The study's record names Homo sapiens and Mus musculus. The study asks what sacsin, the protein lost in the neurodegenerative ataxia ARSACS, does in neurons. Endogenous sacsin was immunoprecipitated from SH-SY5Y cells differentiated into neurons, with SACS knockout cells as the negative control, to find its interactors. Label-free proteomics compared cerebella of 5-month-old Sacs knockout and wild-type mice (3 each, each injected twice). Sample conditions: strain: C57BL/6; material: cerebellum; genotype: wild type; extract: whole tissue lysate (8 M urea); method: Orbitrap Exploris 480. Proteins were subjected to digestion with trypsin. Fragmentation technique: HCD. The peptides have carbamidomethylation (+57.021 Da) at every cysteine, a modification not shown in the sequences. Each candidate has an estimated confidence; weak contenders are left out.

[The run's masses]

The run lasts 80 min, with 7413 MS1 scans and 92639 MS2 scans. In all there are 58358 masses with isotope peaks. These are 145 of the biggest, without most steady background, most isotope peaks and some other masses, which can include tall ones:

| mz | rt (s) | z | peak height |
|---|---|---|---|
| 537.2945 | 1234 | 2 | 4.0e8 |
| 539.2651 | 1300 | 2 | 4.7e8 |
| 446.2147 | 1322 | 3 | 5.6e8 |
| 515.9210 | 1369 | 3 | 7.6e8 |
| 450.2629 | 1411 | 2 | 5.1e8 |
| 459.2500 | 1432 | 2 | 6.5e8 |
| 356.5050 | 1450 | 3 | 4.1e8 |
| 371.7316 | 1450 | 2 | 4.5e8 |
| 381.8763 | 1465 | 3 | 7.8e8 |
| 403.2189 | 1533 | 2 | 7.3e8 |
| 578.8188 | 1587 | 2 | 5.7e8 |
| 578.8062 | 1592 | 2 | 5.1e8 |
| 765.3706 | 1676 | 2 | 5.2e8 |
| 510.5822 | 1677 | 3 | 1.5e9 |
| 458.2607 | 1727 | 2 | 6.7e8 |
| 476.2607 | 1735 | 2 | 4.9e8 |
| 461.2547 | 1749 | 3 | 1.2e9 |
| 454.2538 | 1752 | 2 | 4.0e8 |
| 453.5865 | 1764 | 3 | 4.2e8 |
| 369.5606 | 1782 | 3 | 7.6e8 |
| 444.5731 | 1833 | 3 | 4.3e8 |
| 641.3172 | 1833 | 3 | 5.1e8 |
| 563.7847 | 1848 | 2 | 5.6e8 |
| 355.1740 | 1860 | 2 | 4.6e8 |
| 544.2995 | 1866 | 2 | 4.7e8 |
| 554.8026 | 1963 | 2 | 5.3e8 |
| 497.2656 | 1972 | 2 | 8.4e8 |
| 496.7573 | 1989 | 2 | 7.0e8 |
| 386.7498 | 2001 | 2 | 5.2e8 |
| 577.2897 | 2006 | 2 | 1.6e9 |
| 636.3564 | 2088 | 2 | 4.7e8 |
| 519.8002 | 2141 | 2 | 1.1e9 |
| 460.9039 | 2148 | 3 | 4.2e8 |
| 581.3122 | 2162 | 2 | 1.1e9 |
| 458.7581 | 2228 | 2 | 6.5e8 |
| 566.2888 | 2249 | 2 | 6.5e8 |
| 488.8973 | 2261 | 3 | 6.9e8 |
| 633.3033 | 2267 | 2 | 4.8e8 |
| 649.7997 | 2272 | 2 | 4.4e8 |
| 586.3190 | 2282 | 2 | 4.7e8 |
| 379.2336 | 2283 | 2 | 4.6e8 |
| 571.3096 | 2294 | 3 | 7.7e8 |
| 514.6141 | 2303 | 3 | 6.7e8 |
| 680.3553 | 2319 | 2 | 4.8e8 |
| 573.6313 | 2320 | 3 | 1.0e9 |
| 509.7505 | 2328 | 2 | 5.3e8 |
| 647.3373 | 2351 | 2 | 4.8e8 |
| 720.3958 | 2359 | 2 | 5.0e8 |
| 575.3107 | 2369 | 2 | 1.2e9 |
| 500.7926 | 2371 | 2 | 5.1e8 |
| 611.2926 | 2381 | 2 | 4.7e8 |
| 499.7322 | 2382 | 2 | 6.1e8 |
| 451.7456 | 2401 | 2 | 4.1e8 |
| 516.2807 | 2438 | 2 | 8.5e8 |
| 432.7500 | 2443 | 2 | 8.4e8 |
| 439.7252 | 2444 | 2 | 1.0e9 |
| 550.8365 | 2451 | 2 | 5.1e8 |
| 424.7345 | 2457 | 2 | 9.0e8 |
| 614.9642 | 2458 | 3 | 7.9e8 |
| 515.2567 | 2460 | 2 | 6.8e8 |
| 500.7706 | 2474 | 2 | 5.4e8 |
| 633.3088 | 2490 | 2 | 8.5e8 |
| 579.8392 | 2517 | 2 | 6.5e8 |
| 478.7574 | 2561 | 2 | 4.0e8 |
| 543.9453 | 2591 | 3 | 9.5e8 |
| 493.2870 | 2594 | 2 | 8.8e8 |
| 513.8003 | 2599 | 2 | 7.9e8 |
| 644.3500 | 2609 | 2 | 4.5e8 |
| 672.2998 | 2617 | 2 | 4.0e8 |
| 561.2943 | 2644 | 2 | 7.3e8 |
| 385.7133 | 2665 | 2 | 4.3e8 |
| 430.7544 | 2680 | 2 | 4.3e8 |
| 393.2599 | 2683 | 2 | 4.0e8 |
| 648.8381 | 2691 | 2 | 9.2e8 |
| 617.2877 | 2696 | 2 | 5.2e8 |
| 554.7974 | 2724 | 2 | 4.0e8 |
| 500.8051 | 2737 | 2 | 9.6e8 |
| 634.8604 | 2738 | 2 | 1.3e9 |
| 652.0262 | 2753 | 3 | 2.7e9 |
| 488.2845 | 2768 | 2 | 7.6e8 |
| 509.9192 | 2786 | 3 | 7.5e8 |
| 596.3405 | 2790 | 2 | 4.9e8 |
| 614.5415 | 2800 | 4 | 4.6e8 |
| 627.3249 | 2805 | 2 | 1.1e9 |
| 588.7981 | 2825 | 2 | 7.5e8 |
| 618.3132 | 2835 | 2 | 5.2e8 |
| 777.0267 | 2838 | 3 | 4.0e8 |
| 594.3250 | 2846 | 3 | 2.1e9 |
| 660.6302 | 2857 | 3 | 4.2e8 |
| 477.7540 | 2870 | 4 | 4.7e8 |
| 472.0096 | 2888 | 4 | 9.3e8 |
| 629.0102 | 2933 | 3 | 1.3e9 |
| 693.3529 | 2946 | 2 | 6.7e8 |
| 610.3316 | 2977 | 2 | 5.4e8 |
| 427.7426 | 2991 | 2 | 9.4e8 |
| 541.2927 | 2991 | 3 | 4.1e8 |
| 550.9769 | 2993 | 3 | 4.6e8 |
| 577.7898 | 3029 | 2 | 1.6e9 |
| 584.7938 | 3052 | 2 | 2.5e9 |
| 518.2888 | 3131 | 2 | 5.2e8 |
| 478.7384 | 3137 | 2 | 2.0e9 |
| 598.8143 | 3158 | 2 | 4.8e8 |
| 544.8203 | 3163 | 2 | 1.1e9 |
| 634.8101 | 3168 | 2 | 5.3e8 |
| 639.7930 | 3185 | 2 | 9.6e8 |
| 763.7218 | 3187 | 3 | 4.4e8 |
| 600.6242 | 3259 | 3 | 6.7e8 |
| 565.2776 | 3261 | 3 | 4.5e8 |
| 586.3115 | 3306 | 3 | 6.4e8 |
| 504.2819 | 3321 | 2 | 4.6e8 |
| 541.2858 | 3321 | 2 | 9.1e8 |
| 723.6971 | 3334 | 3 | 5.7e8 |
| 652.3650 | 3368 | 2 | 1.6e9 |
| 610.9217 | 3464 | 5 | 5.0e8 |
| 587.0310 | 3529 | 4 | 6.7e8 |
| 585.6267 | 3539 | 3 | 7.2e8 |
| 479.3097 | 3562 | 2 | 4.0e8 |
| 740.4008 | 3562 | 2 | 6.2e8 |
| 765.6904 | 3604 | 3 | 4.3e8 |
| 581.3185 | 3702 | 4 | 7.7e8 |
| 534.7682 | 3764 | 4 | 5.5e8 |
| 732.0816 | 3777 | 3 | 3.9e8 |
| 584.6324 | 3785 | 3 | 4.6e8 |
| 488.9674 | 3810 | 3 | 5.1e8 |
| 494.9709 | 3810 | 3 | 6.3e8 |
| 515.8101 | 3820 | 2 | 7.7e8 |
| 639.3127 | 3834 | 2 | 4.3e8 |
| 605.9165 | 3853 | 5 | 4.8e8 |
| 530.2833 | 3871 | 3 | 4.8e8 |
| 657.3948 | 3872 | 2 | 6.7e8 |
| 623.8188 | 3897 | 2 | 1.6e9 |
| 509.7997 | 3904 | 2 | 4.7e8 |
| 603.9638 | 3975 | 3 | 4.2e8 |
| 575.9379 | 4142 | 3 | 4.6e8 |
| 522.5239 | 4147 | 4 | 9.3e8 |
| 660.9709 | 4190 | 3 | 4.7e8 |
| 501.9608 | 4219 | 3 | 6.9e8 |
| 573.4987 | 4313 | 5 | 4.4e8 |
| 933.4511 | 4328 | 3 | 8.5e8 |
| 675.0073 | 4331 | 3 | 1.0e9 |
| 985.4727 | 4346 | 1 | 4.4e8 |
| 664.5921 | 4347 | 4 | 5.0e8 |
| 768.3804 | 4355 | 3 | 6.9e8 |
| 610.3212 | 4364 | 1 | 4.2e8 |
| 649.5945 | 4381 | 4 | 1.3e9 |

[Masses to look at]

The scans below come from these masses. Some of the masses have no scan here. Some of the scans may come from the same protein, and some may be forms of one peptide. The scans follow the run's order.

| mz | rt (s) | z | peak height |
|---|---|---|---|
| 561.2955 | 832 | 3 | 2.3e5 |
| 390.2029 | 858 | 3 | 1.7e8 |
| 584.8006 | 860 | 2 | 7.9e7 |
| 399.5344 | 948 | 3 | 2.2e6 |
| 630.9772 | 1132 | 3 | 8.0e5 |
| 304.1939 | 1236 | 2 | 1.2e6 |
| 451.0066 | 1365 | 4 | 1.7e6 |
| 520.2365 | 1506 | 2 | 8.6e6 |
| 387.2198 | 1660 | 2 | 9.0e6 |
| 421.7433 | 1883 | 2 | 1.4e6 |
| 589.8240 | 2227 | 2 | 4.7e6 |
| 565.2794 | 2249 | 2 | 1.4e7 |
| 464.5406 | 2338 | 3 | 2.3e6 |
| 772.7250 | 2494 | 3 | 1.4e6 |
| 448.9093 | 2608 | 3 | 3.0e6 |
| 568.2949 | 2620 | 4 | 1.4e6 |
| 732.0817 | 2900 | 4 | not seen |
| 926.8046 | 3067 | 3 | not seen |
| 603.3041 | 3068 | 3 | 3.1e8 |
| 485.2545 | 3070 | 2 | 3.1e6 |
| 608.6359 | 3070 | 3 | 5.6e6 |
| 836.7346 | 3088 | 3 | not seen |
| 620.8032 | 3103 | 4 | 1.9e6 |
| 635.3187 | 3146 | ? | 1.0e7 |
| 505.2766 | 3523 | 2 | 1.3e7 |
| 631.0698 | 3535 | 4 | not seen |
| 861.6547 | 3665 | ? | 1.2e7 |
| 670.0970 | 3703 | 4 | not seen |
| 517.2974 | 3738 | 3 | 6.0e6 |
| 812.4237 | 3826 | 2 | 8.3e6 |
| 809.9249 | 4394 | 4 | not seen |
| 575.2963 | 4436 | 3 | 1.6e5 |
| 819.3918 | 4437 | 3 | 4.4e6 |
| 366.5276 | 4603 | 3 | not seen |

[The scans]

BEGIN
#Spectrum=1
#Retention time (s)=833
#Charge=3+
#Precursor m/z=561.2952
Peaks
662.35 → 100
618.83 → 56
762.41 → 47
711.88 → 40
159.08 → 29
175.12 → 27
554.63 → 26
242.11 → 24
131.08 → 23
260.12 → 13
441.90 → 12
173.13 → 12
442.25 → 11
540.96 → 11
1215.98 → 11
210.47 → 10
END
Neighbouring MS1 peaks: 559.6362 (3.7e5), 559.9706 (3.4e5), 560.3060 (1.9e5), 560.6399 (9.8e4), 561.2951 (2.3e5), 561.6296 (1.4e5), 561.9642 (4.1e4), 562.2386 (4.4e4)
Assignment: SATVSPQQPQAQQRR, probability 0.90
Protein: Sorbin and SH3 domain-containing protein 1 (Sorbs1, Q62417)
Peak identities: a2 = 131.08, b2 = 159.08, y1 = 175.12, b3-H2O = 242.11, b3 = 260.12, y7²⁺ = 442.25, y10²⁺ = 618.83, y11²⁺ = 662.35, y12²⁺ = 711.88, y13²⁺ = 762.41

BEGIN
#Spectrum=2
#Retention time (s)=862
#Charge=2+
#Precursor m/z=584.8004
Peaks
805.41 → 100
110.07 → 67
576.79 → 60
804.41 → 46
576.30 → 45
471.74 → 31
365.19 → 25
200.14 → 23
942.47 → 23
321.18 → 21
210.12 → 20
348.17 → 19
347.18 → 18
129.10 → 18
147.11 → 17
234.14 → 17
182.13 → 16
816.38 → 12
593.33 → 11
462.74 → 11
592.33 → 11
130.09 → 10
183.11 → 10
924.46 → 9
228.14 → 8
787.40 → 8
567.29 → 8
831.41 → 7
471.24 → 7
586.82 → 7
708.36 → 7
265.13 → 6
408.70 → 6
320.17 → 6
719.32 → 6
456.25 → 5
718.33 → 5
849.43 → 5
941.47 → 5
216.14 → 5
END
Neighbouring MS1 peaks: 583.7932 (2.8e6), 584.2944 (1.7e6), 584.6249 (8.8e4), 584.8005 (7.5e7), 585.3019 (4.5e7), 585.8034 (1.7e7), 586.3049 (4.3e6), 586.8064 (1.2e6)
Assignment: QVHPDTGISSK, probability 0.99
Protein: Histone H2B type 1-C/E/G (H2bc4, Q6ZWY9) (or a close relative)
Peak identities: imm H = 110.07, y1-H2O = 129.10, y1-NH3 = 130.09, y1 = 147.11, a2 = 200.14, b2-H2O = 210.12, y2-H2O = 216.14, b2 = 228.14, y2 = 234.14, y3 = 321.18, b3-H2O = 347.18, b3-NH3 = 348.17, b3 = 365.19, y9²⁺ = 471.24, y6 = 592.33, y8 = 804.41, b8-NH3 = 831.41, y9 = 941.47

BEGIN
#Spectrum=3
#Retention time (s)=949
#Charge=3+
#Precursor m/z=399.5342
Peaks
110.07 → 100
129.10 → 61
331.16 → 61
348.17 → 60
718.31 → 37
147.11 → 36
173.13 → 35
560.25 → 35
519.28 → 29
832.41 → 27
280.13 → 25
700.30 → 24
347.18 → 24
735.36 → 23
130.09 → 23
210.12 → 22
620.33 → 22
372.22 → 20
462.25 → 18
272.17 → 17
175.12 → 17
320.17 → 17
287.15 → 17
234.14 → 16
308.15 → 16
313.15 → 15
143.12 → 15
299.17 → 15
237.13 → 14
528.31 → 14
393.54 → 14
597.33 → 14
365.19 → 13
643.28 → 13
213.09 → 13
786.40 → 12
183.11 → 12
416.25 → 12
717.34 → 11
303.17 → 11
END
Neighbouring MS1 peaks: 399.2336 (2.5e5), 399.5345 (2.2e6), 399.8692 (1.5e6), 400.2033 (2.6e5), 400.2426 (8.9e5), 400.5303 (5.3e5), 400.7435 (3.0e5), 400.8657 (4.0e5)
Against scan 2, the neutral mass is about 27.99 Da heavier. Shared peaks include that scan's b3, y1 and y2. Shifted by that mass: scan 2's y6 to 620.33, y8 to 832.41.
Assignment: QVHPDTGIS(+27.99)SK, probability 0.70
Protein: Histone H2B type 1-C/E/G (H2bc4, Q6ZWY9) (or a close relative), if the peptide is right
Peak identities: imm H = 110.07, y1-H2O = 129.10, y1-NH3 = 130.09, y1 = 147.11, b2-H2O = 210.12, int PD = 213.09, y2 = 234.14, int VH = 237.13, b5-H2O²⁺ = 280.13, y3-H2O = 331.16, b3-H2O = 347.18, b3-NH3 = 348.17, b3 = 365.19, p-H2O³⁺ = 393.54, y5 = 519.28, b5-NH3 = 560.25, y6 = 620.33, b7-H2O = 717.34, b7-NH3 = 718.31, y8 = 832.41

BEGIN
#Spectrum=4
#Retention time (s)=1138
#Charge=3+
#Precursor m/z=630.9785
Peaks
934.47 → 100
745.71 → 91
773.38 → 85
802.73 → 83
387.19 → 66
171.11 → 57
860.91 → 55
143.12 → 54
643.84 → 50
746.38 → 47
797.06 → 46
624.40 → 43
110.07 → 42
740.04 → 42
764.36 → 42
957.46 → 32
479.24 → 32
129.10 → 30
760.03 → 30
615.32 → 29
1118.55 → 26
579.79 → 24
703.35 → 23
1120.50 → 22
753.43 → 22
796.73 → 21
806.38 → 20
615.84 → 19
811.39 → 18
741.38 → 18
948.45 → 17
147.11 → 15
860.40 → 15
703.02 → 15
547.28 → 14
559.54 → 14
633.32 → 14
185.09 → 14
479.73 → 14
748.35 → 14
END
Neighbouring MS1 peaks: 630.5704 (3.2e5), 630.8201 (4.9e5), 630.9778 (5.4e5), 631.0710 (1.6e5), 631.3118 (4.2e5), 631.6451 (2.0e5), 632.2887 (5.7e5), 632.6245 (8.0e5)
Assignment: AVVYRETDPSPEERDK, probability 0.90
Protein: Band 4.1-like protein 1 (Epb41l1, Q9Z2H5)
Peak identities: y1-H2O = 129.10, a2 = 143.12, y1 = 147.11, b2 = 171.11, int PS = 185.09, y6²⁺ = 387.19, y8²⁺ = 479.24, y4 = 547.28, y6 = 773.38, b14-H2O²⁺ = 806.38, y13²⁺ = 811.39, y7 = 860.40, y14²⁺ = 860.91, b8 = 934.47, y8 = 957.46, b10 = 1118.55

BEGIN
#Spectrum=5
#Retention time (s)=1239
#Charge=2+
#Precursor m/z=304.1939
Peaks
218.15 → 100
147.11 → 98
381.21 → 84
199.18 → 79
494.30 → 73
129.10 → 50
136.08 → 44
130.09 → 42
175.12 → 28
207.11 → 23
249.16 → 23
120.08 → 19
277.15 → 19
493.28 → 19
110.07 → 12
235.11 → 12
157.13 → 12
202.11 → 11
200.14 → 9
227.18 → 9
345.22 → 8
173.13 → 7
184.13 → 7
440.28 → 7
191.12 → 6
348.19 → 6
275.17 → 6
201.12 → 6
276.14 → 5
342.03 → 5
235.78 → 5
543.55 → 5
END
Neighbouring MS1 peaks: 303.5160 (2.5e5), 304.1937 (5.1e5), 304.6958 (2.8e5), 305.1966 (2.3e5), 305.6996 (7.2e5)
Assignment: none found

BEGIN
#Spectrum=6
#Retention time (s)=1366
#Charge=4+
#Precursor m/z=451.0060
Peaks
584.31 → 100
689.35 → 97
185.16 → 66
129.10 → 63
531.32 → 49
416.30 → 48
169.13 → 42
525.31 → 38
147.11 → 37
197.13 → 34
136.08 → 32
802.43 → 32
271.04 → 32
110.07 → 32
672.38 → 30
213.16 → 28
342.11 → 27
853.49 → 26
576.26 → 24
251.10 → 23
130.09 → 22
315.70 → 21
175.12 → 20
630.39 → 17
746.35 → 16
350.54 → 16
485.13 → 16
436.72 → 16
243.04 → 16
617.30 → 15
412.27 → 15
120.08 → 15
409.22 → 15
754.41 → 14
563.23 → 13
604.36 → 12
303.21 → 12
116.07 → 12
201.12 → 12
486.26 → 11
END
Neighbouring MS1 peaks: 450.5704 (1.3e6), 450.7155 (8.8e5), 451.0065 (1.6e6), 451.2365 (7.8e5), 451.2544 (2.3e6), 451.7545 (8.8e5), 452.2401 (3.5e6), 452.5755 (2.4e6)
Assignment: ARLAGDPAPVVNDIHKK, probability 0.90
Protein: Dystroglycan 1 (Dag1, Q62165)
Peak identities: imm H = 110.07, y1-H2O = 129.10, y1-NH3 = 130.09, y1 = 147.11, y9³⁺ = 350.54, b4 = 412.27, y9²⁺ = 525.31, b6 = 584.31, y6 = 754.41, y7 = 853.49

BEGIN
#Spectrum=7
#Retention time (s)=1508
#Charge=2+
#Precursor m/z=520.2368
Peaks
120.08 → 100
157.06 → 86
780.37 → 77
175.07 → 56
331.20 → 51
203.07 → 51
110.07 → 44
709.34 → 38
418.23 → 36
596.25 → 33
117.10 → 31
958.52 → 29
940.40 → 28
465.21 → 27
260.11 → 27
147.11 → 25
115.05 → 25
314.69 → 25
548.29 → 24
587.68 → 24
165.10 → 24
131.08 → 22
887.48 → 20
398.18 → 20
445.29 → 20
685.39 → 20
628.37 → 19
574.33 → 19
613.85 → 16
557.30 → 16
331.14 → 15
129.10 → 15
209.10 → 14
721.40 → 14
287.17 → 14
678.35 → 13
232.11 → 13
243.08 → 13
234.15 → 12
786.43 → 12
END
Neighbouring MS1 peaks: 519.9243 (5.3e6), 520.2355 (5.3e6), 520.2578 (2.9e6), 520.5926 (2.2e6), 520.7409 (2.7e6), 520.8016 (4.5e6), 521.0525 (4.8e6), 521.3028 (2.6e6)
Assignment: VCALMSCAK, probability 0.90
Protein: Aldo-keto reductase family 1 member B1 (Akr1b1, P45376)
Peak identities: y1-H2O = 129.10, y1 = 147.11, a2 = 232.11, b2 = 260.11, b3 = 331.14, y4 = 465.21, y5 = 596.25, y6 = 709.34, y7 = 780.37
Looks chimeric with: SDPYHATTGPLSPSK [z=3] - b2 = 203.07, y2 = 234.15, y3 = 331.20, y4 = 418.23, y6 = 628.37, y7 = 685.39, y8 = 786.43, y9 = 887.48, y10 = 958.52

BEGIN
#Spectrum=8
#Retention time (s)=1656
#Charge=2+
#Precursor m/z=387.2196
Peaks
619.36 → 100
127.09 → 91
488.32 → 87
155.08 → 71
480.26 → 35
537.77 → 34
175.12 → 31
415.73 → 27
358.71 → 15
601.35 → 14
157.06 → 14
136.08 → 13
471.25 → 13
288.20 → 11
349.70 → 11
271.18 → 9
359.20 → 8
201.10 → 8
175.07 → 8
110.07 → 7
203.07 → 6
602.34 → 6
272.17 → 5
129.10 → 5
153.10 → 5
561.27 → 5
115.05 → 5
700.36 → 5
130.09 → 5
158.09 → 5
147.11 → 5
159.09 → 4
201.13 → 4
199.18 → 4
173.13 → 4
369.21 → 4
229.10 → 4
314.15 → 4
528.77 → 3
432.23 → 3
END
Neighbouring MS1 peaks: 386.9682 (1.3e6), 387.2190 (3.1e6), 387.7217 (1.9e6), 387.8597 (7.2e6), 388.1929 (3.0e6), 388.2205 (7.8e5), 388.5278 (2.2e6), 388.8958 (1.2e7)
Assignment: GPMTVLR, probability 0.99
Protein: Gamma-aminobutyric acid receptor subunit alpha-1 (Gabra1, P62812)
Peak identities: a2 = 127.09, b2 = 155.08, y1-NH3 = 158.09, y1 = 175.12, int PM-CO = 201.10, int PM = 229.10, y2-NH3 = 271.18, y2 = 288.20, y6-H2O²⁺ = 349.70, y6²⁺ = 358.71, y4 = 488.32, y5-H2O = 601.35, y5 = 619.36

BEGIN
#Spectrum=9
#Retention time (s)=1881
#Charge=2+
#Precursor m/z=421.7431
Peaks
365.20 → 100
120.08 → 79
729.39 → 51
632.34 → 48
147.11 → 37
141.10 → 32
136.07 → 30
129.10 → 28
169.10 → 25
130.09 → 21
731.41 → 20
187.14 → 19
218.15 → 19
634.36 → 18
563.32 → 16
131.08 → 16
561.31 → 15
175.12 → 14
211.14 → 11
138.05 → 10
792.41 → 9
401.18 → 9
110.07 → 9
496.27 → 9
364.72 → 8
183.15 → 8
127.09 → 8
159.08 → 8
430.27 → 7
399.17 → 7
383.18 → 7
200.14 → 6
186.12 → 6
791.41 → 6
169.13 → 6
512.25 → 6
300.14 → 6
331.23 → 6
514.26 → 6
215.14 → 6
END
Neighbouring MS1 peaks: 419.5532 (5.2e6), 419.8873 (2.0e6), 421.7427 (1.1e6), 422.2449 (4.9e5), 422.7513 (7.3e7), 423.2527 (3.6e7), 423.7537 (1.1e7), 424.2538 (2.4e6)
Assignment: IPAM(+15.99)T(-18.01)IAK, probability 0.90
Protein: 60 kDa heat shock protein, mitochondrial (Hspd1, P63038)
Peak identities: y1-H2O = 129.10, y1-NH3 = 130.09, int PA-CO = 141.10, y1 = 147.11, int PA = 169.10, a2 = 183.15, y2-H2O = 200.14, b2 = 211.14, y2 = 218.15, y3 = 331.23, y7²⁺ = 365.20, int PAM(+15.99)T(-18.01) = 399.17, b5 = 512.25, y5 = 561.31, y6 = 632.34, y7 = 729.39

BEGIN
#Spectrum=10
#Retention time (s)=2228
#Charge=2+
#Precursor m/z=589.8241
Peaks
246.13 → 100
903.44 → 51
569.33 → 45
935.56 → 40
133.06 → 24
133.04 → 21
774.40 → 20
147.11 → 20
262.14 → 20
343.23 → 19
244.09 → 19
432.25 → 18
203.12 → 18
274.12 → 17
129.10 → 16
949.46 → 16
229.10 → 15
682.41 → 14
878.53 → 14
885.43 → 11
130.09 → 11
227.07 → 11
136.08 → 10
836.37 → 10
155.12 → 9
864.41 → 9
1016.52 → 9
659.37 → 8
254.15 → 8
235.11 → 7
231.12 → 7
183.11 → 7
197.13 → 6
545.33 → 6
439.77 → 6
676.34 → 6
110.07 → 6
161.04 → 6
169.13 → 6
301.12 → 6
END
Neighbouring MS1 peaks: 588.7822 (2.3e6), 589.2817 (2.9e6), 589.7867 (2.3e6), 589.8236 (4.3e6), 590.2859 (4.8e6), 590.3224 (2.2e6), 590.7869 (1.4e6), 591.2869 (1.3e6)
Assignment: N(+0.98)QGPVIPEPVK, probability 0.70 or NQ(+0.98)GPVIPEPVK, probability 0.25
Protein: Microtubule-associated protein 6 (Map6, Q7TSJ2)
Peak identities, taking the likeliest candidate: y1-H2O = 129.10, y1-NH3 = 130.09, y1 = 147.11, b2-NH3 = 227.07, b2 = 244.09, int GPV = 254.15, b3 = 301.12, y3 = 343.23, y8²⁺ = 439.77, y5 = 569.33, y6 = 682.41, y8 = 878.53, y9 = 935.56

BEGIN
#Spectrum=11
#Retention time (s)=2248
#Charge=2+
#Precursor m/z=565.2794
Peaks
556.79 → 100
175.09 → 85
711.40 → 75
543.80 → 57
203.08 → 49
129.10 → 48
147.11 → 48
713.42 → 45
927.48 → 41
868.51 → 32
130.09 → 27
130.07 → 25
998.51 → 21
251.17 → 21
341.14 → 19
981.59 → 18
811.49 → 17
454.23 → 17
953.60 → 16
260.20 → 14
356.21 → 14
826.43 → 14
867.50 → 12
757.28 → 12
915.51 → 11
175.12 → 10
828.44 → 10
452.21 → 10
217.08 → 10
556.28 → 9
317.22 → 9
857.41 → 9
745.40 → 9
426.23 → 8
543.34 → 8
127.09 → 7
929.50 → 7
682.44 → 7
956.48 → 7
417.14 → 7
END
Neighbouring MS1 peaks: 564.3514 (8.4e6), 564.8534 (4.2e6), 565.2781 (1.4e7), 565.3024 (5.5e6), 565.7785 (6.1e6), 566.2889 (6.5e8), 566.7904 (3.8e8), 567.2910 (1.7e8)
Assignment: MAT(-18.01)DP(+15.99)ENIIK, probability 0.70 or M(+15.99)AT(-18.01)DPENIIK, probability 0.15
Protein: Synaptophysin (Syp, Q62277)
Peak identities, taking the likeliest candidate: y1-H2O = 129.10, y1-NH3 = 130.09, y1 = 147.11, a2 = 175.09, b2 = 203.08, y2 = 260.20, y6-H2O²⁺ = 356.21, p-H2O²⁺ = 556.28, y6-H2O = 711.40, b7 = 757.28, y7-H2O = 826.43, y8 = 927.48, y9 = 998.51

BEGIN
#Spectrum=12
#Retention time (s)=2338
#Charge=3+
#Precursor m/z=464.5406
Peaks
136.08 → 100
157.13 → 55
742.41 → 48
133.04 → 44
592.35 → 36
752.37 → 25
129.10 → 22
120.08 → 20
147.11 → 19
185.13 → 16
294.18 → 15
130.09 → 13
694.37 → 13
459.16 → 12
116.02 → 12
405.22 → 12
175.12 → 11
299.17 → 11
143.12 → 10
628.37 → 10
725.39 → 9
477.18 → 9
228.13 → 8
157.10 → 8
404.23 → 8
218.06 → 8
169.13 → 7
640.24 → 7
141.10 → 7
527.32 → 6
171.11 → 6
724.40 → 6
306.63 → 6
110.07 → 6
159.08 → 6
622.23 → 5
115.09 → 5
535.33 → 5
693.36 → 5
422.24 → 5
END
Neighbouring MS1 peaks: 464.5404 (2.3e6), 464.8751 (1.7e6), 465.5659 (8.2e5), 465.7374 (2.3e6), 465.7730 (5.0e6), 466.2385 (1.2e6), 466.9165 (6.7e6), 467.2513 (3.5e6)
Assignment: TGTCGYCGLQFK, probability 0.99
Protein: NADH dehydrogenase [ubiquinone] iron-sulfur protein 6, mitochondrial (Ndufs6, P52503)
Peak identities: imm F = 120.08, y1-H2O = 129.10, y1-NH3 = 130.09, imm C(cam) = 133.04, imm Y = 136.08, int GL-CO = 143.12, y1 = 147.11, b2 = 159.08, int GL = 171.11, int CG = 218.06, y2 = 294.18, int GLQ = 299.17, y3-H2O = 404.23, y3-NH3 = 405.22, y3 = 422.24, b5-H2O = 459.16, b5 = 477.18, y4 = 535.33, y5 = 592.35, b6-H2O = 622.23, b6 = 640.24, y6 = 752.37

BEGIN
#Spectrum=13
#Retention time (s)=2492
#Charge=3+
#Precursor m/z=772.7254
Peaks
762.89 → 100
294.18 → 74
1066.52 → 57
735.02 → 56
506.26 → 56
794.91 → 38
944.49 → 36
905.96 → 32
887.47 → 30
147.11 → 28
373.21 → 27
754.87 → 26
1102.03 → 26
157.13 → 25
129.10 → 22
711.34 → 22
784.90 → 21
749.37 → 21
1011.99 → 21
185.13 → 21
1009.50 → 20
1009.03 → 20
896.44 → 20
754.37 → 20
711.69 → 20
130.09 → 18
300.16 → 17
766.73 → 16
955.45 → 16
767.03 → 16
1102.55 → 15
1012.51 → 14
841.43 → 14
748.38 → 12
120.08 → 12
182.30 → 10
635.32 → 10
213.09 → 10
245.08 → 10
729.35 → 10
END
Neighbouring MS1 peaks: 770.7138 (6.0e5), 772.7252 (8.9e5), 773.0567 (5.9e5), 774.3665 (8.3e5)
Assignment: IADENGKPRPAFSNALEPDFK, probability 0.99
Protein: Dystroglycan 1 (Dag1, Q62165)
Peak identities: imm F = 120.08, y1-H2O = 129.10, y1-NH3 = 130.09, y1 = 147.11, a2 = 157.13, b2 = 185.13, int PD = 213.09, int DE = 245.08, y2 = 294.18, b3 = 300.16, y4 = 506.26, b7-NH3 = 711.34, y6 = 748.38, b14²⁺ = 749.37, p-H2O³⁺ = 766.73, b15²⁺ = 784.90, y14²⁺ = 794.91, b16²⁺ = 841.43, y16²⁺ = 887.47, b17²⁺ = 905.96, y17²⁺ = 944.49, y18²⁺ = 1009.03, b19²⁺ = 1011.99, y19²⁺ = 1066.52, y20²⁺ = 1102.03

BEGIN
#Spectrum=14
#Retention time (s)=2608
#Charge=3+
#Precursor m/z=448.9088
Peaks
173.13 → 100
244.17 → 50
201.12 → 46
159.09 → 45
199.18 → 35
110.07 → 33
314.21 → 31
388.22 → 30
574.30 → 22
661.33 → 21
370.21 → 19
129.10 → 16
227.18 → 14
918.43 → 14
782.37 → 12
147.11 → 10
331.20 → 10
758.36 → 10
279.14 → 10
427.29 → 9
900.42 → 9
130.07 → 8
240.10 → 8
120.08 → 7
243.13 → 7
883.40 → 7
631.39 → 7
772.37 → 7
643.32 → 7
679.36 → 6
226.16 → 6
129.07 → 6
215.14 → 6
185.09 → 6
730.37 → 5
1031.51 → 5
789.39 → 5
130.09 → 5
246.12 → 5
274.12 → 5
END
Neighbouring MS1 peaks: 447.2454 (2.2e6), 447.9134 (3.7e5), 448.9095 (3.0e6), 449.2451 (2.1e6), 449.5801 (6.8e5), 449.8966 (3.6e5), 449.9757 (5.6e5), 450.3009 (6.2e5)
Assignment: TVIIEQSWGSPK, probability 0.99
Protein: 60 kDa heat shock protein, mitochondrial (Hspd1, P63038)
Peak identities: y1-H2O = 129.10, y1-NH3 = 130.09, y1 = 147.11, imm W = 159.09, a2 = 173.13, int SP = 185.09, int II-CO = 199.18, b2 = 201.12, int IE-CO = 215.14, y2-H2O = 226.16, int II = 227.18, int IE = 243.13, y2 = 244.17, int SW-CO = 246.12, int SW = 274.12, y5-NH3²⁺ = 279.14, b3 = 314.21, y3 = 331.20, y4-H2O = 370.21, y4 = 388.22, b4 = 427.29, y5 = 574.30, y6-H2O = 643.32, y6 = 661.33, y7-NH3 = 772.37, y7 = 789.39, y8-H2O = 900.42, y8 = 918.43, y9 = 1031.51

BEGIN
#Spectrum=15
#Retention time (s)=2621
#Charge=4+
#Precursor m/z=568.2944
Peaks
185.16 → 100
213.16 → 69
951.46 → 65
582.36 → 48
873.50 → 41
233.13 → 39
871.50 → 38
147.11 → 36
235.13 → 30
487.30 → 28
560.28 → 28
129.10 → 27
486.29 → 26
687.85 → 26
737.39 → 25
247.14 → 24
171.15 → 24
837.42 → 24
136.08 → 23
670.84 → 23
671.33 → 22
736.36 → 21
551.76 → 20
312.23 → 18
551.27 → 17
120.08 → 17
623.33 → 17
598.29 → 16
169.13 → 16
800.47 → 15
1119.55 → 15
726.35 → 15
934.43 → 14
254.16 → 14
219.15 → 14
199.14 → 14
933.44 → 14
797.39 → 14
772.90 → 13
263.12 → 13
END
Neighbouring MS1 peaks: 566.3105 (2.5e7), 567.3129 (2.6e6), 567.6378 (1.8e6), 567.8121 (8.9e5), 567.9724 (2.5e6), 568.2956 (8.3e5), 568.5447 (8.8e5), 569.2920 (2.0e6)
Assignment: RPQTDQAVEFFIRDKYEK, probability 0.90
Protein: Stromal membrane-associated protein 1 (Smap1, Q91VZ6)
Peak identities: imm F = 120.08, y1-H2O = 129.10, imm Y = 136.08, y1 = 147.11, b4-H2O²⁺ = 233.13, b2 = 254.16, b5 = 598.29, y9²⁺ = 623.33, y10²⁺ = 687.85, b6 = 726.35, y11²⁺ = 737.39, y12²⁺ = 772.90, b7 = 797.39

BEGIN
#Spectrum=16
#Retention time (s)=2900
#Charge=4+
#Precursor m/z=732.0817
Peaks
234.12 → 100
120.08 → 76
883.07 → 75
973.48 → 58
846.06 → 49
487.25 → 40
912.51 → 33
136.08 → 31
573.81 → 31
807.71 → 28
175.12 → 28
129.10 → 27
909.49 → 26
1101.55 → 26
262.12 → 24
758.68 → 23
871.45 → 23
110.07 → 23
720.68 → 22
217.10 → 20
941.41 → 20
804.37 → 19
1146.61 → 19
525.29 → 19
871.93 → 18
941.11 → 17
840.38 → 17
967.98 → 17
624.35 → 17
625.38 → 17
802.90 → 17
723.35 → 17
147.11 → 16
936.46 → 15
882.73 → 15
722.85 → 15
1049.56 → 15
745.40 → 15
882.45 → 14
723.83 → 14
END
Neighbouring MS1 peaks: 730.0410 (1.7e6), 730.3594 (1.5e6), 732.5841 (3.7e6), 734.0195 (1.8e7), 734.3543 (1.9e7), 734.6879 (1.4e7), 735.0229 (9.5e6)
Assignment: NFQDFDCQEHDIETPHGMVHVTIR, probability 0.99
Protein: Protein NDRG3 (Ndrg3, Q9QYF9)
Peak identities: imm H = 110.07, imm F = 120.08, y1 = 175.12, a2 = 234.12, b2 = 262.12, y9²⁺ = 525.29, y10²⁺ = 573.81, y11²⁺ = 624.35, y5 = 625.38, y13²⁺ = 745.40, y19³⁺ = 758.68, y14²⁺ = 802.90, y20³⁺ = 807.71, y21³⁺ = 846.06, y15²⁺ = 871.45, y8 = 912.51, y9 = 1049.56, y10 = 1146.61

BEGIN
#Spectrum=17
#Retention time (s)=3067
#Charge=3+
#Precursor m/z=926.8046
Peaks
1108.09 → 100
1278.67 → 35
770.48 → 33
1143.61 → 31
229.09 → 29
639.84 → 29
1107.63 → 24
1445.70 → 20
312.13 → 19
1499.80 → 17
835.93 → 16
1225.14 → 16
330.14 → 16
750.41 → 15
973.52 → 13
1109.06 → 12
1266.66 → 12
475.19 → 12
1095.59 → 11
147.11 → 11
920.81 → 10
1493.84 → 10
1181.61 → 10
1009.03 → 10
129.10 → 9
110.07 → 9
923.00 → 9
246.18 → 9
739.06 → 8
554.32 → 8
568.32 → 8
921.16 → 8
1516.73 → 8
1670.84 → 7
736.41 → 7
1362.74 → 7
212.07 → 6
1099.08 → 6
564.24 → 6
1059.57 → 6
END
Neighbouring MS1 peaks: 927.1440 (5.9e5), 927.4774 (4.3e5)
Assignment: NNTYAPTATSYTPNLARGDPGLATIAK, probability 0.90
Protein: Gamma-aminobutyric acid receptor subunit alpha-1 (Gabra1, P62812)
Peak identities: y1-H2O = 129.10, y1 = 147.11, b2-NH3 = 212.07, b2 = 229.09, b3-H2O = 312.13, b3 = 330.14, b4-H2O = 475.19, b5 = 564.24, y8 = 770.48, p-H2O³⁺ = 920.81, y18²⁺ = 923.00, y19²⁺ = 973.52, y20²⁺ = 1009.03, y21²⁺ = 1059.57, y22-H2O²⁺ = 1099.08, y22²⁺ = 1108.09, y23²⁺ = 1143.61, y24²⁺ = 1225.14, y25-H2O²⁺ = 1266.66, y15 = 1493.84

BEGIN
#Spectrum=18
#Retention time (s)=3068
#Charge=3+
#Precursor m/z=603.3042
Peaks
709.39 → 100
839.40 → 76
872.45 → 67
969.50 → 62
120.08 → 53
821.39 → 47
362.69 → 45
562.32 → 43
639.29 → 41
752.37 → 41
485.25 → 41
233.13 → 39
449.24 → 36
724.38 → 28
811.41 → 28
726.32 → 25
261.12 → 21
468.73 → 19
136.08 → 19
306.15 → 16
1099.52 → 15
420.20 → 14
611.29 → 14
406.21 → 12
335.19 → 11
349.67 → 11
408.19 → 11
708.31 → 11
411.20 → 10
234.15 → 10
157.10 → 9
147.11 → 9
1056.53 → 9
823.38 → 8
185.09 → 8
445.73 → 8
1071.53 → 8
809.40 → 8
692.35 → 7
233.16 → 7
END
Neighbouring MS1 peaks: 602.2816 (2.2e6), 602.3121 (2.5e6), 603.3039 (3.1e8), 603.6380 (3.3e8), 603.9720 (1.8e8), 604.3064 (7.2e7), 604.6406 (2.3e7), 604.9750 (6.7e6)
Assignment: FDRGYISPYFINTSK, probability 0.99
Protein: 60 kDa heat shock protein, mitochondrial (Hspd1, P63038)
Peak identities: imm F = 120.08, imm Y = 136.08, y1 = 147.11, int SP-CO = 157.10, int SP = 185.09, int PY-CO = 233.13, y2 = 234.15, int PY = 261.12, y3 = 335.19, int PYF = 408.19, b7-H2O²⁺ = 411.20, b7²⁺ = 420.20, y4 = 449.24, b8²⁺ = 468.73, y8²⁺ = 485.25, y5 = 562.32, a5 = 611.29, b5 = 639.29, y6 = 709.39, a6 = 724.38, b6 = 752.37, a7 = 811.41, b7-H2O = 821.39, b7 = 839.40, y7 = 872.45, y8 = 969.50, y9 = 1056.53, a9 = 1071.53, b9 = 1099.52

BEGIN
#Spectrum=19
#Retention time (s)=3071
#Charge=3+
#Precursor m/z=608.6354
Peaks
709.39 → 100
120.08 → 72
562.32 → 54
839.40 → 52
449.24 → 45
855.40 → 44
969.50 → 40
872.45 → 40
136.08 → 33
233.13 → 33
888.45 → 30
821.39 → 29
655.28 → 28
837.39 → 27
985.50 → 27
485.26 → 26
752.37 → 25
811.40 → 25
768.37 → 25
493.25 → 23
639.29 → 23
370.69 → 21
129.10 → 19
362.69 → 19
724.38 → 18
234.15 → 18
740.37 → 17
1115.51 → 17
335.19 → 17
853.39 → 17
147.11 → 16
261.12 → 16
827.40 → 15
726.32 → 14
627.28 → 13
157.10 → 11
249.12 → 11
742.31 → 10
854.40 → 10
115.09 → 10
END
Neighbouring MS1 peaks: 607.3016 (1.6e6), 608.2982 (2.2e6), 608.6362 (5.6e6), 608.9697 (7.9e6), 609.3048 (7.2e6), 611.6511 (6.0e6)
Against scan 18, the neutral mass is about 15.99 Da heavier. Shared peaks include scan 18's b7, y1, y2, y3, y4, y5, y6 and y7. Moved by the same mass, divided by the ion's charge: scan 18's b9 to 1115.51, y8 to 985.50, y8²⁺ to 493.25.
Assignment: FDRGYISP(+15.99)YFINTSK, probability 0.50
Protein: 60 kDa heat shock protein, mitochondrial (Hspd1, P63038), if the peptide is right
Peak identities: imm F = 120.08, y1-H2O = 129.10, imm Y = 136.08, y1 = 147.11, y2 = 234.15, y3 = 335.19, y4 = 449.24, y8²⁺ = 493.25, y5 = 562.32, b5 = 639.29, y6 = 709.39, b6 = 752.37, a7 = 811.40, b7-H2O = 821.39, b7 = 839.40, y7 = 872.45, y8 = 985.50, b9 = 1115.51

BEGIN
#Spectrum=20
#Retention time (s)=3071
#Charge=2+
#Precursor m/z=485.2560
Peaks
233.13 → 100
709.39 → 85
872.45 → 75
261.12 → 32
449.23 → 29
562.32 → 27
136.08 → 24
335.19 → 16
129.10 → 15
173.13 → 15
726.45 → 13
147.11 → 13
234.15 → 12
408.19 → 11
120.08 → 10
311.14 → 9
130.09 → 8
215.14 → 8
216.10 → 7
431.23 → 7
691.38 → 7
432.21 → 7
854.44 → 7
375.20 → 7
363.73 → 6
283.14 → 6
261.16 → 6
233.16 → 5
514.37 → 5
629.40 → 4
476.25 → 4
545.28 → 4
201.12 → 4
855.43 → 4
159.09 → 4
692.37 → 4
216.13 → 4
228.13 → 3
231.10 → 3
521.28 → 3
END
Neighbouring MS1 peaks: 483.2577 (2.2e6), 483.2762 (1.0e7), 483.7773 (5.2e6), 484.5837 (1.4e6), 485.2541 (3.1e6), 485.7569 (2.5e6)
Relative to scan 18, the neutral mass is about 838.39 Da lighter. Recurring here: scan 18's y1, y2, y3, y4, y5, y6 and y7. Shifted by that mass: scan 18's b9 to 261.12 (b2 here).
Assignment: PYFINTSK, probability 0.99
Protein: 60 kDa heat shock protein, mitochondrial (Hspd1, P63038)
Peak identities: imm F = 120.08, y1-H2O = 129.10, y1-NH3 = 130.09, imm Y = 136.08, y1 = 147.11, int NT = 216.10, y2-H2O = 216.13, int IN = 228.13, a2 = 233.13, y2 = 234.15, b2 = 261.12, int FI = 261.16, int YF-CO = 283.14, int YF = 311.14, y3 = 335.19, int FIN = 375.20, b3 = 408.19, y4-H2O = 431.23, y4-NH3 = 432.21, y4 = 449.23, p-H2O²⁺ = 476.25, b4 = 521.28, y5 = 562.32, y6-H2O = 691.38, y6-NH3 = 692.37, y6 = 709.39, y7-H2O = 854.44, y7-NH3 = 855.43, y7 = 872.45

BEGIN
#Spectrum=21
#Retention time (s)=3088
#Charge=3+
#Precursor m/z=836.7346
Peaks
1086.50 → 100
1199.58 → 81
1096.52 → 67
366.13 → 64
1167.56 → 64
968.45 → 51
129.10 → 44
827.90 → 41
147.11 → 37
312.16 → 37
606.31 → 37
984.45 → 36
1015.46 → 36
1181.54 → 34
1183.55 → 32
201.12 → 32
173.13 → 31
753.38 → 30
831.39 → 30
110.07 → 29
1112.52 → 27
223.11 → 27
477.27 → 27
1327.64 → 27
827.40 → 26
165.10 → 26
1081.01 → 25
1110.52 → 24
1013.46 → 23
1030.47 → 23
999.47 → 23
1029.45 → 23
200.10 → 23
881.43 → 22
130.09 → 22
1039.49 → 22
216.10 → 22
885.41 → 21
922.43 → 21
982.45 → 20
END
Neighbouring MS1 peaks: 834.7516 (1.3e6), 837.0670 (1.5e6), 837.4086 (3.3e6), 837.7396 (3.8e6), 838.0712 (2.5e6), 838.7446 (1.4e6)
Assignment: LSELDDRADALQAGAS(+27.99)QFESSAAK, probability 0.20 or LSELDDRADALQAGASQFES(+27.99)SAAK, probability 0.10 or LSELDDRADALQAGASQFESS(+27.99)AAK, probability 0.10
Protein: Vesicle-associated membrane protein 1 (Vamp1, Q62442), if the peptide is right
Peak identities, taking the likeliest candidate: y1-H2O = 129.10, y1-NH3 = 130.09, y1 = 147.11, a2 = 173.13, int QA = 200.10, b2 = 201.12, b3-H2O = 312.16, y17-H2O²⁺ = 831.39, b17²⁺ = 885.41, y9 = 982.45, b9 = 1015.46, y21-H2O²⁺ = 1081.01, b10 = 1086.50, y11 = 1110.52, y12 = 1181.54, b11 = 1199.58, b12 = 1327.64

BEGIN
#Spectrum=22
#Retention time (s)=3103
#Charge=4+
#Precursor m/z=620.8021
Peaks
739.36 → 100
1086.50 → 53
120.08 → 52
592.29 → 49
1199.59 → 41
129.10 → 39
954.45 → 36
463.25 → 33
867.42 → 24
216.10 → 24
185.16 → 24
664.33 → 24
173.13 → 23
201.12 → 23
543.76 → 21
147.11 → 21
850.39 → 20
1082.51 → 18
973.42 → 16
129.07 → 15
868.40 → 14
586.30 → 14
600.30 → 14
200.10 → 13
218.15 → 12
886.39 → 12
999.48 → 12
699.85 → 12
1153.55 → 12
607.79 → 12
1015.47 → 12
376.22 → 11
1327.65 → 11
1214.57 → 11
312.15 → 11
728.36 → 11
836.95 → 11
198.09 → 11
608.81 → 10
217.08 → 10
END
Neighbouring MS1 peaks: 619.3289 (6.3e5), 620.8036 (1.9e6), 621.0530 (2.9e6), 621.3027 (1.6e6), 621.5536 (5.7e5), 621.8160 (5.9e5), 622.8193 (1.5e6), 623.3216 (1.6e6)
Assignment: LSELDDRADALQAGASQFESSAAK, probability 0.99
Protein: Vesicle-associated membrane protein 1 (Vamp1, Q62442)
Peak identities: imm F = 120.08, int AG = 129.07, y1-H2O = 129.10, y1 = 147.11, a2 = 173.13, int SQ-H2O = 198.09, int QA = 200.10, b2 = 201.12, int SQ = 216.10, int SE = 217.08, y2 = 218.15, b3-H2O = 312.15, y4 = 376.22, y5 = 463.25, b10²⁺ = 543.76, y6 = 592.29, b11²⁺ = 600.30, b12²⁺ = 664.33, b13²⁺ = 699.85, b14²⁺ = 728.36, y7 = 739.36, y8-NH3 = 850.39, y8 = 867.42, y9 = 954.45, b9 = 1015.47, y11 = 1082.51, b10 = 1086.50, y12 = 1153.55, b11 = 1199.59, b12 = 1327.65

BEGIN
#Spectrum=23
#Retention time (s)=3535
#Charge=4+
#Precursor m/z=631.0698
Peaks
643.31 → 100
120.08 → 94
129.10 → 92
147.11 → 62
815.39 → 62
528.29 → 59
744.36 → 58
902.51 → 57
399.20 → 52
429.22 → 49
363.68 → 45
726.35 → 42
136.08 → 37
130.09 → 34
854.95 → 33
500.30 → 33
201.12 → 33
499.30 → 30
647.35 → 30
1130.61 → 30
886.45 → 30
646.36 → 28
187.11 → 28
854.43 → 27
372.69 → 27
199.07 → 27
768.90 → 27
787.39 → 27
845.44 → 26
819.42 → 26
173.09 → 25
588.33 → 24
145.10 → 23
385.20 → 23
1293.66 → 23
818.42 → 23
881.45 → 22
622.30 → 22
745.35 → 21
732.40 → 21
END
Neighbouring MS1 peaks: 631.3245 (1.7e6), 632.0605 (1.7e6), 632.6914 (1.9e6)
Assignment: SSKDAVGQISVHVDITATPGTGDHK isolated at M+1, probability 0.65
Protein: Protein unc-13 homolog C (UNC13C, Q8NB66, Homo sapiens), if the peptide is right
Peak identities: y1-H2O = 129.10, y1-NH3 = 130.09, y1 = 147.11, y3 = 399.20, b15²⁺ = 768.90, b17²⁺ = 854.95

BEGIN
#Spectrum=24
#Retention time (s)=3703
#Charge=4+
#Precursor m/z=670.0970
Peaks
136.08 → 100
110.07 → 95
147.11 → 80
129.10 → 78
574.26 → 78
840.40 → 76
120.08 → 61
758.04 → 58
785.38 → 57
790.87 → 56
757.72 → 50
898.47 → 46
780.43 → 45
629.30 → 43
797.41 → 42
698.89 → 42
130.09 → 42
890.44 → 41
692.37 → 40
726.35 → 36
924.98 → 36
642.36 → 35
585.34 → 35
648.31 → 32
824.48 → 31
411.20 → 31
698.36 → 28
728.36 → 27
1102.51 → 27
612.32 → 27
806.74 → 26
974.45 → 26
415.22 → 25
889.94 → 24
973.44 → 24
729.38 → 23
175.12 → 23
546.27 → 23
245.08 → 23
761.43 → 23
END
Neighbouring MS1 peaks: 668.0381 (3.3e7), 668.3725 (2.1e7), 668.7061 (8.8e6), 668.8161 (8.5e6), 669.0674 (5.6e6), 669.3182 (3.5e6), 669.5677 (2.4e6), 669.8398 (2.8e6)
Assignment: RLLSDDRSNILIYMTGHGGNGFLK, probability 0.90
Protein: GPI-anchor transamidase (Pigk, Q9CXY9)
Peak identities: imm H = 110.07, imm F = 120.08, y1-H2O = 129.10, y1-NH3 = 130.09, imm Y = 136.08, y1 = 147.11, y8²⁺ = 415.22, b5 = 585.34, b11²⁺ = 642.36, y7 = 692.37, y19³⁺ = 698.36, b12²⁺ = 698.89, b21³⁺ = 757.72, b13²⁺ = 780.43, b22³⁺ = 806.74, b16²⁺ = 924.98
Looks chimeric with: HSSVYPTQEELEAVQNMVSHTER [z=4] - y1 = 175.12, b4 = 411.20, b5 = 574.26, y5 = 629.30, y6 = 728.36

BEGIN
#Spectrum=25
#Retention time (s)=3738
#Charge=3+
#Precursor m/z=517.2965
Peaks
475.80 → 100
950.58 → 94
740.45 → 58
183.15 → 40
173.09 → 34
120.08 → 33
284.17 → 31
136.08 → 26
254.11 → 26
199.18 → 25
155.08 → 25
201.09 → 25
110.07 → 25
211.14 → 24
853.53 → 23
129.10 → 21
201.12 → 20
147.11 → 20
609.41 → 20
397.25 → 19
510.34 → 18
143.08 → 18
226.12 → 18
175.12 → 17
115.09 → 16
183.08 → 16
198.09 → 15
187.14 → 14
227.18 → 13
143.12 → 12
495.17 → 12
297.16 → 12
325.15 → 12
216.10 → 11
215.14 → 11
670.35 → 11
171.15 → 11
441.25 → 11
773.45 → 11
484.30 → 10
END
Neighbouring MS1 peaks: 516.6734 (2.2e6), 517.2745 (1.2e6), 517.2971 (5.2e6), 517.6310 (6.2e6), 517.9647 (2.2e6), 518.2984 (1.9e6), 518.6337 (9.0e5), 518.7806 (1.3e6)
Assignment: EAAASGLPLMVIIHK, probability 0.99
Protein: Thioredoxin domain-containing protein 12 (Txndc12, Q9CQU0)
Peak identities: imm H = 110.07, int AA-CO = 115.09, y1-H2O = 129.10, int AA = 143.08, y1 = 147.11, a2 = 173.09, b2-H2O = 183.08, int LP-CO = 183.15, int ASG-H2O = 198.09, int II-CO = 199.18, b2 = 201.09, int LP = 211.14, int ASG = 216.10, int II = 227.18, b3-H2O = 254.11, y2 = 284.17, b4-H2O = 325.15, y3 = 397.25, int PLMV = 441.25, y8²⁺ = 475.80, y4 = 510.34, y5 = 609.41, y6 = 740.45, y7 = 853.53, y8 = 950.58

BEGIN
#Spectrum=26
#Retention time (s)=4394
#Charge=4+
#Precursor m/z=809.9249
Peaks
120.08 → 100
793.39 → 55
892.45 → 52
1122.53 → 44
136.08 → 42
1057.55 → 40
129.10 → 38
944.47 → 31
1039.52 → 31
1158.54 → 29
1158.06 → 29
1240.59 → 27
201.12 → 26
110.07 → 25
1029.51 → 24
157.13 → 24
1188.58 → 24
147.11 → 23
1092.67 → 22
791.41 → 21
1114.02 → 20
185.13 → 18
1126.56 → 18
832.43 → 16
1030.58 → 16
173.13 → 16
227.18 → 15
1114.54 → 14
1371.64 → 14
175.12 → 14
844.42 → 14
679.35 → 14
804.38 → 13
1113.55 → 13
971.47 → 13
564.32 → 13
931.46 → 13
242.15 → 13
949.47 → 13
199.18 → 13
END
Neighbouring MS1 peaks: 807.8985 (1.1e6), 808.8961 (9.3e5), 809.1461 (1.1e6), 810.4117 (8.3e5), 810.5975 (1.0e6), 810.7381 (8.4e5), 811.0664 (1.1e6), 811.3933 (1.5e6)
Assignment: VLKQVHPDTGISSKAMGIMNSFVNDIFER isolated at M+3, probability 0.90
Protein: Histone H2B type 1-C/E/G (H2bc4, Q6ZWY9) (or a close relative)
Peak identities: imm H = 110.07, imm F = 120.08, y1 = 175.12, y4 = 564.32, y5 = 679.35, y6 = 793.39, y7 = 892.45, y17-NH3²⁺ = 971.47, y8 = 1039.52, y9 = 1126.56, y10 = 1240.59, y11 = 1371.64

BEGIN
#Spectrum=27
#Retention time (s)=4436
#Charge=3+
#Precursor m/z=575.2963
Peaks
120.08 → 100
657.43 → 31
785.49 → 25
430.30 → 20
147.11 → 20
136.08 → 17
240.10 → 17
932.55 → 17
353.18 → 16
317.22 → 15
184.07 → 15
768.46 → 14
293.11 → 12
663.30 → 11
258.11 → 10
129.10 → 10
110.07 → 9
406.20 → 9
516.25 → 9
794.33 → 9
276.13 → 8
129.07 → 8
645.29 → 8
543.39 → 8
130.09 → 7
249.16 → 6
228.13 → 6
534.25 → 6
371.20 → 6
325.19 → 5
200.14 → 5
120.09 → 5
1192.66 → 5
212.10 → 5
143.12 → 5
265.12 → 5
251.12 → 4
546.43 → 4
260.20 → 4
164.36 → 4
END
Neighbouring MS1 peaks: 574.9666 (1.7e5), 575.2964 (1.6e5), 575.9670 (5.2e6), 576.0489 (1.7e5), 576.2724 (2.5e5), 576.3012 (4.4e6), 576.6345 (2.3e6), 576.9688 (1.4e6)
Assignment: no reliable match

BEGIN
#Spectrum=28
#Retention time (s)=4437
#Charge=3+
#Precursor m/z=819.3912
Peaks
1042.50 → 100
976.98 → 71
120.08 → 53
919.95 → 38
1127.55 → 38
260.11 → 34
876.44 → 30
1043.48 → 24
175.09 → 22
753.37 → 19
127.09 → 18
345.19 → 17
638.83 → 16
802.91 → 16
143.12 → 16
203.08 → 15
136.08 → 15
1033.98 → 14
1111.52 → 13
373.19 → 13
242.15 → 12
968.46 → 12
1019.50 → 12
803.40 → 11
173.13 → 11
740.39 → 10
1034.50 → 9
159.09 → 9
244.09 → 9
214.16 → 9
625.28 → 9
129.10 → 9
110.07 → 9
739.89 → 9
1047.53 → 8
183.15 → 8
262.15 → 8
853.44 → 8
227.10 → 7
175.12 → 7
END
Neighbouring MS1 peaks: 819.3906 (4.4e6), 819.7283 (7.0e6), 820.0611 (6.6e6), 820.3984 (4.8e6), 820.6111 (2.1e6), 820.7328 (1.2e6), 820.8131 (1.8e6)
Assignment: none found

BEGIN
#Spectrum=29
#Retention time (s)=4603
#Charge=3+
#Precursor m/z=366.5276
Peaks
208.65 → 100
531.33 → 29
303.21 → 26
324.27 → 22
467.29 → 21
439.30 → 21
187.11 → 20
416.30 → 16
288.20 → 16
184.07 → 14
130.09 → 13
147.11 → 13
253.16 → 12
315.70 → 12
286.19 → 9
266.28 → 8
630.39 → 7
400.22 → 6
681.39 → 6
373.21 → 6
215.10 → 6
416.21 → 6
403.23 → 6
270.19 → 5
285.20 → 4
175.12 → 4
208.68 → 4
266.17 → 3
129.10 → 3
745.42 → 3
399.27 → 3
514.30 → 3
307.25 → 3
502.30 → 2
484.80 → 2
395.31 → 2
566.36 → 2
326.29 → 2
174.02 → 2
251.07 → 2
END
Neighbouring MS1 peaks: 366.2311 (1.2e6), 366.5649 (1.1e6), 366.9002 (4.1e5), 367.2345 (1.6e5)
Assignment: HSQDVLRDK, probability 0.95
Protein: Calcium-dependent secretion activator 1 (Cadps, Q80TJ1)
Peak identities: y1-H2O = 129.10, y1-NH3 = 130.09, y1 = 147.11, y4²⁺ = 266.17, y5²⁺ = 315.70, y6²⁺ = 373.21, y4-NH3 = 514.30, y4 = 531.33, y5 = 630.39, y6 = 745.42

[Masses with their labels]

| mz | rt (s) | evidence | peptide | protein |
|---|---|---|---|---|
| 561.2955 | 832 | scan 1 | SATVSPQQPQAQQRR | Sorbs1 |
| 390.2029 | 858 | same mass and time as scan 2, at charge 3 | QVHPDTGISSK | H2bc4 (or a close relative) |
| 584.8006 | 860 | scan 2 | QVHPDTGISSK | H2bc4 (or a close relative) |
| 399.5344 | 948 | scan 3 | QVHPDTGIS(+27.99)SK (uncertain) | H2bc4 (or a close relative), if the peptide is right |
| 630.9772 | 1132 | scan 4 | AVVYRETDPSPEERDK | Epb41l1 |
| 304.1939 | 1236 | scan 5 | unknown | - |
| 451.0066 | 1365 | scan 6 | ARLAGDPAPVVNDIHKK | Dag1 |
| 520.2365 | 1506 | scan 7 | VCALMSCAK | Akr1b1 |
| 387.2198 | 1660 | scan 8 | GPMTVLR | Gabra1 |
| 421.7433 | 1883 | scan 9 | IPAM(+15.99)T(-18.01)IAK | Hspd1 |
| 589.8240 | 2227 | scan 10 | N(+0.98)QGPVIPEPVK (site uncertain) | Map6 |
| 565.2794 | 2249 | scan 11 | MAT(-18.01)DP(+15.99)ENIIK (site uncertain) | Syp |
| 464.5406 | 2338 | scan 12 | TGTCGYCGLQFK | Ndufs6 |
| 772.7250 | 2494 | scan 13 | IADENGKPRPAFSNALEPDFK | Dag1 |
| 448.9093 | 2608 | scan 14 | TVIIEQSWGSPK | Hspd1 |
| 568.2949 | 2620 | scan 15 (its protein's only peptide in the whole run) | RPQTDQAVEFFIRDKYEK | Smap1 (rests on one peptide) |
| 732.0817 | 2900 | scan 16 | NFQDFDCQEHDIETPHGMVHVTIR | Ndrg3 |
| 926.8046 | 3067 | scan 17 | NNTYAPTATSYTPNLARGDPGLATIAK | Gabra1 |
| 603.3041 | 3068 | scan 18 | FDRGYISPYFINTSK | Hspd1 |
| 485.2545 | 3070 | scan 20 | PYFINTSK | Hspd1 |
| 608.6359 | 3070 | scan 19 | FDRGYISP(+15.99)YFINTSK (uncertain) | Hspd1, if the peptide is right |
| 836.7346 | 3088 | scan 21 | LSELDDRADALQAGAS(+27.99)QFESSAAK (only a guess) | Vamp1, if the peptide is right |
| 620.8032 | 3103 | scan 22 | LSELDDRADALQAGASQFESSAAK | Vamp1 |
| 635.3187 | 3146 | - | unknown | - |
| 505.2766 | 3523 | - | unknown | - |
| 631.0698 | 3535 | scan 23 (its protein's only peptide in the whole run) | SSKDAVGQISVHVDITATPGTGDHK isolated at M+1 (uncertain) | UNC13C, if the peptide is right (rests on one peptide) |
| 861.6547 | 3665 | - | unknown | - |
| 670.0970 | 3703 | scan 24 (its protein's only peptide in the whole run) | RLLSDDRSNILIYMTGHGGNGFLK | Pigk (rests on one peptide) |
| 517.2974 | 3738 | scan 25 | EAAASGLPLMVIIHK | Txndc12 |
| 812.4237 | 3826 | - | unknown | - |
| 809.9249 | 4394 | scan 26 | VLKQVHPDTGISSKAMGIMNSFVNDIFER isolated at M+3 | H2bc4 (or a close relative) |
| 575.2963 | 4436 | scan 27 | unknown | - |
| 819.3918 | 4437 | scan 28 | unknown | - |
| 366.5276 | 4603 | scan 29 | HSQDVLRDK | Cadps |

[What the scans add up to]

- Scans 2 and 26: 2 peptides of Histone H2B type 1-C/E/G (H2bc4, Q6ZWY9). These scans cover residues 45-73 of its 126 residues. Each could also come from a close relative. Scan 3 may belong here too.
- Scans 6 and 13: 2 peptides of Dystroglycan 1 (Dag1, Q62165). These scans cover residues 608-624 and 679-699 of its 893 residues.
- Scans 8 and 17: 2 peptides of Gamma-aminobutyric acid receptor subunit alpha-1 (Gabra1, P62812). These scans cover residues 105-111 and 364-390 of its 455 residues.
- Scans 9, 14, 18 and 20: 4 peptides of 60 kDa heat shock protein, mitochondrial (Hspd1, P63038). These scans cover residues 61-72, 219-233 and 474-481 of its 573 residues. Scan 19 may belong here too.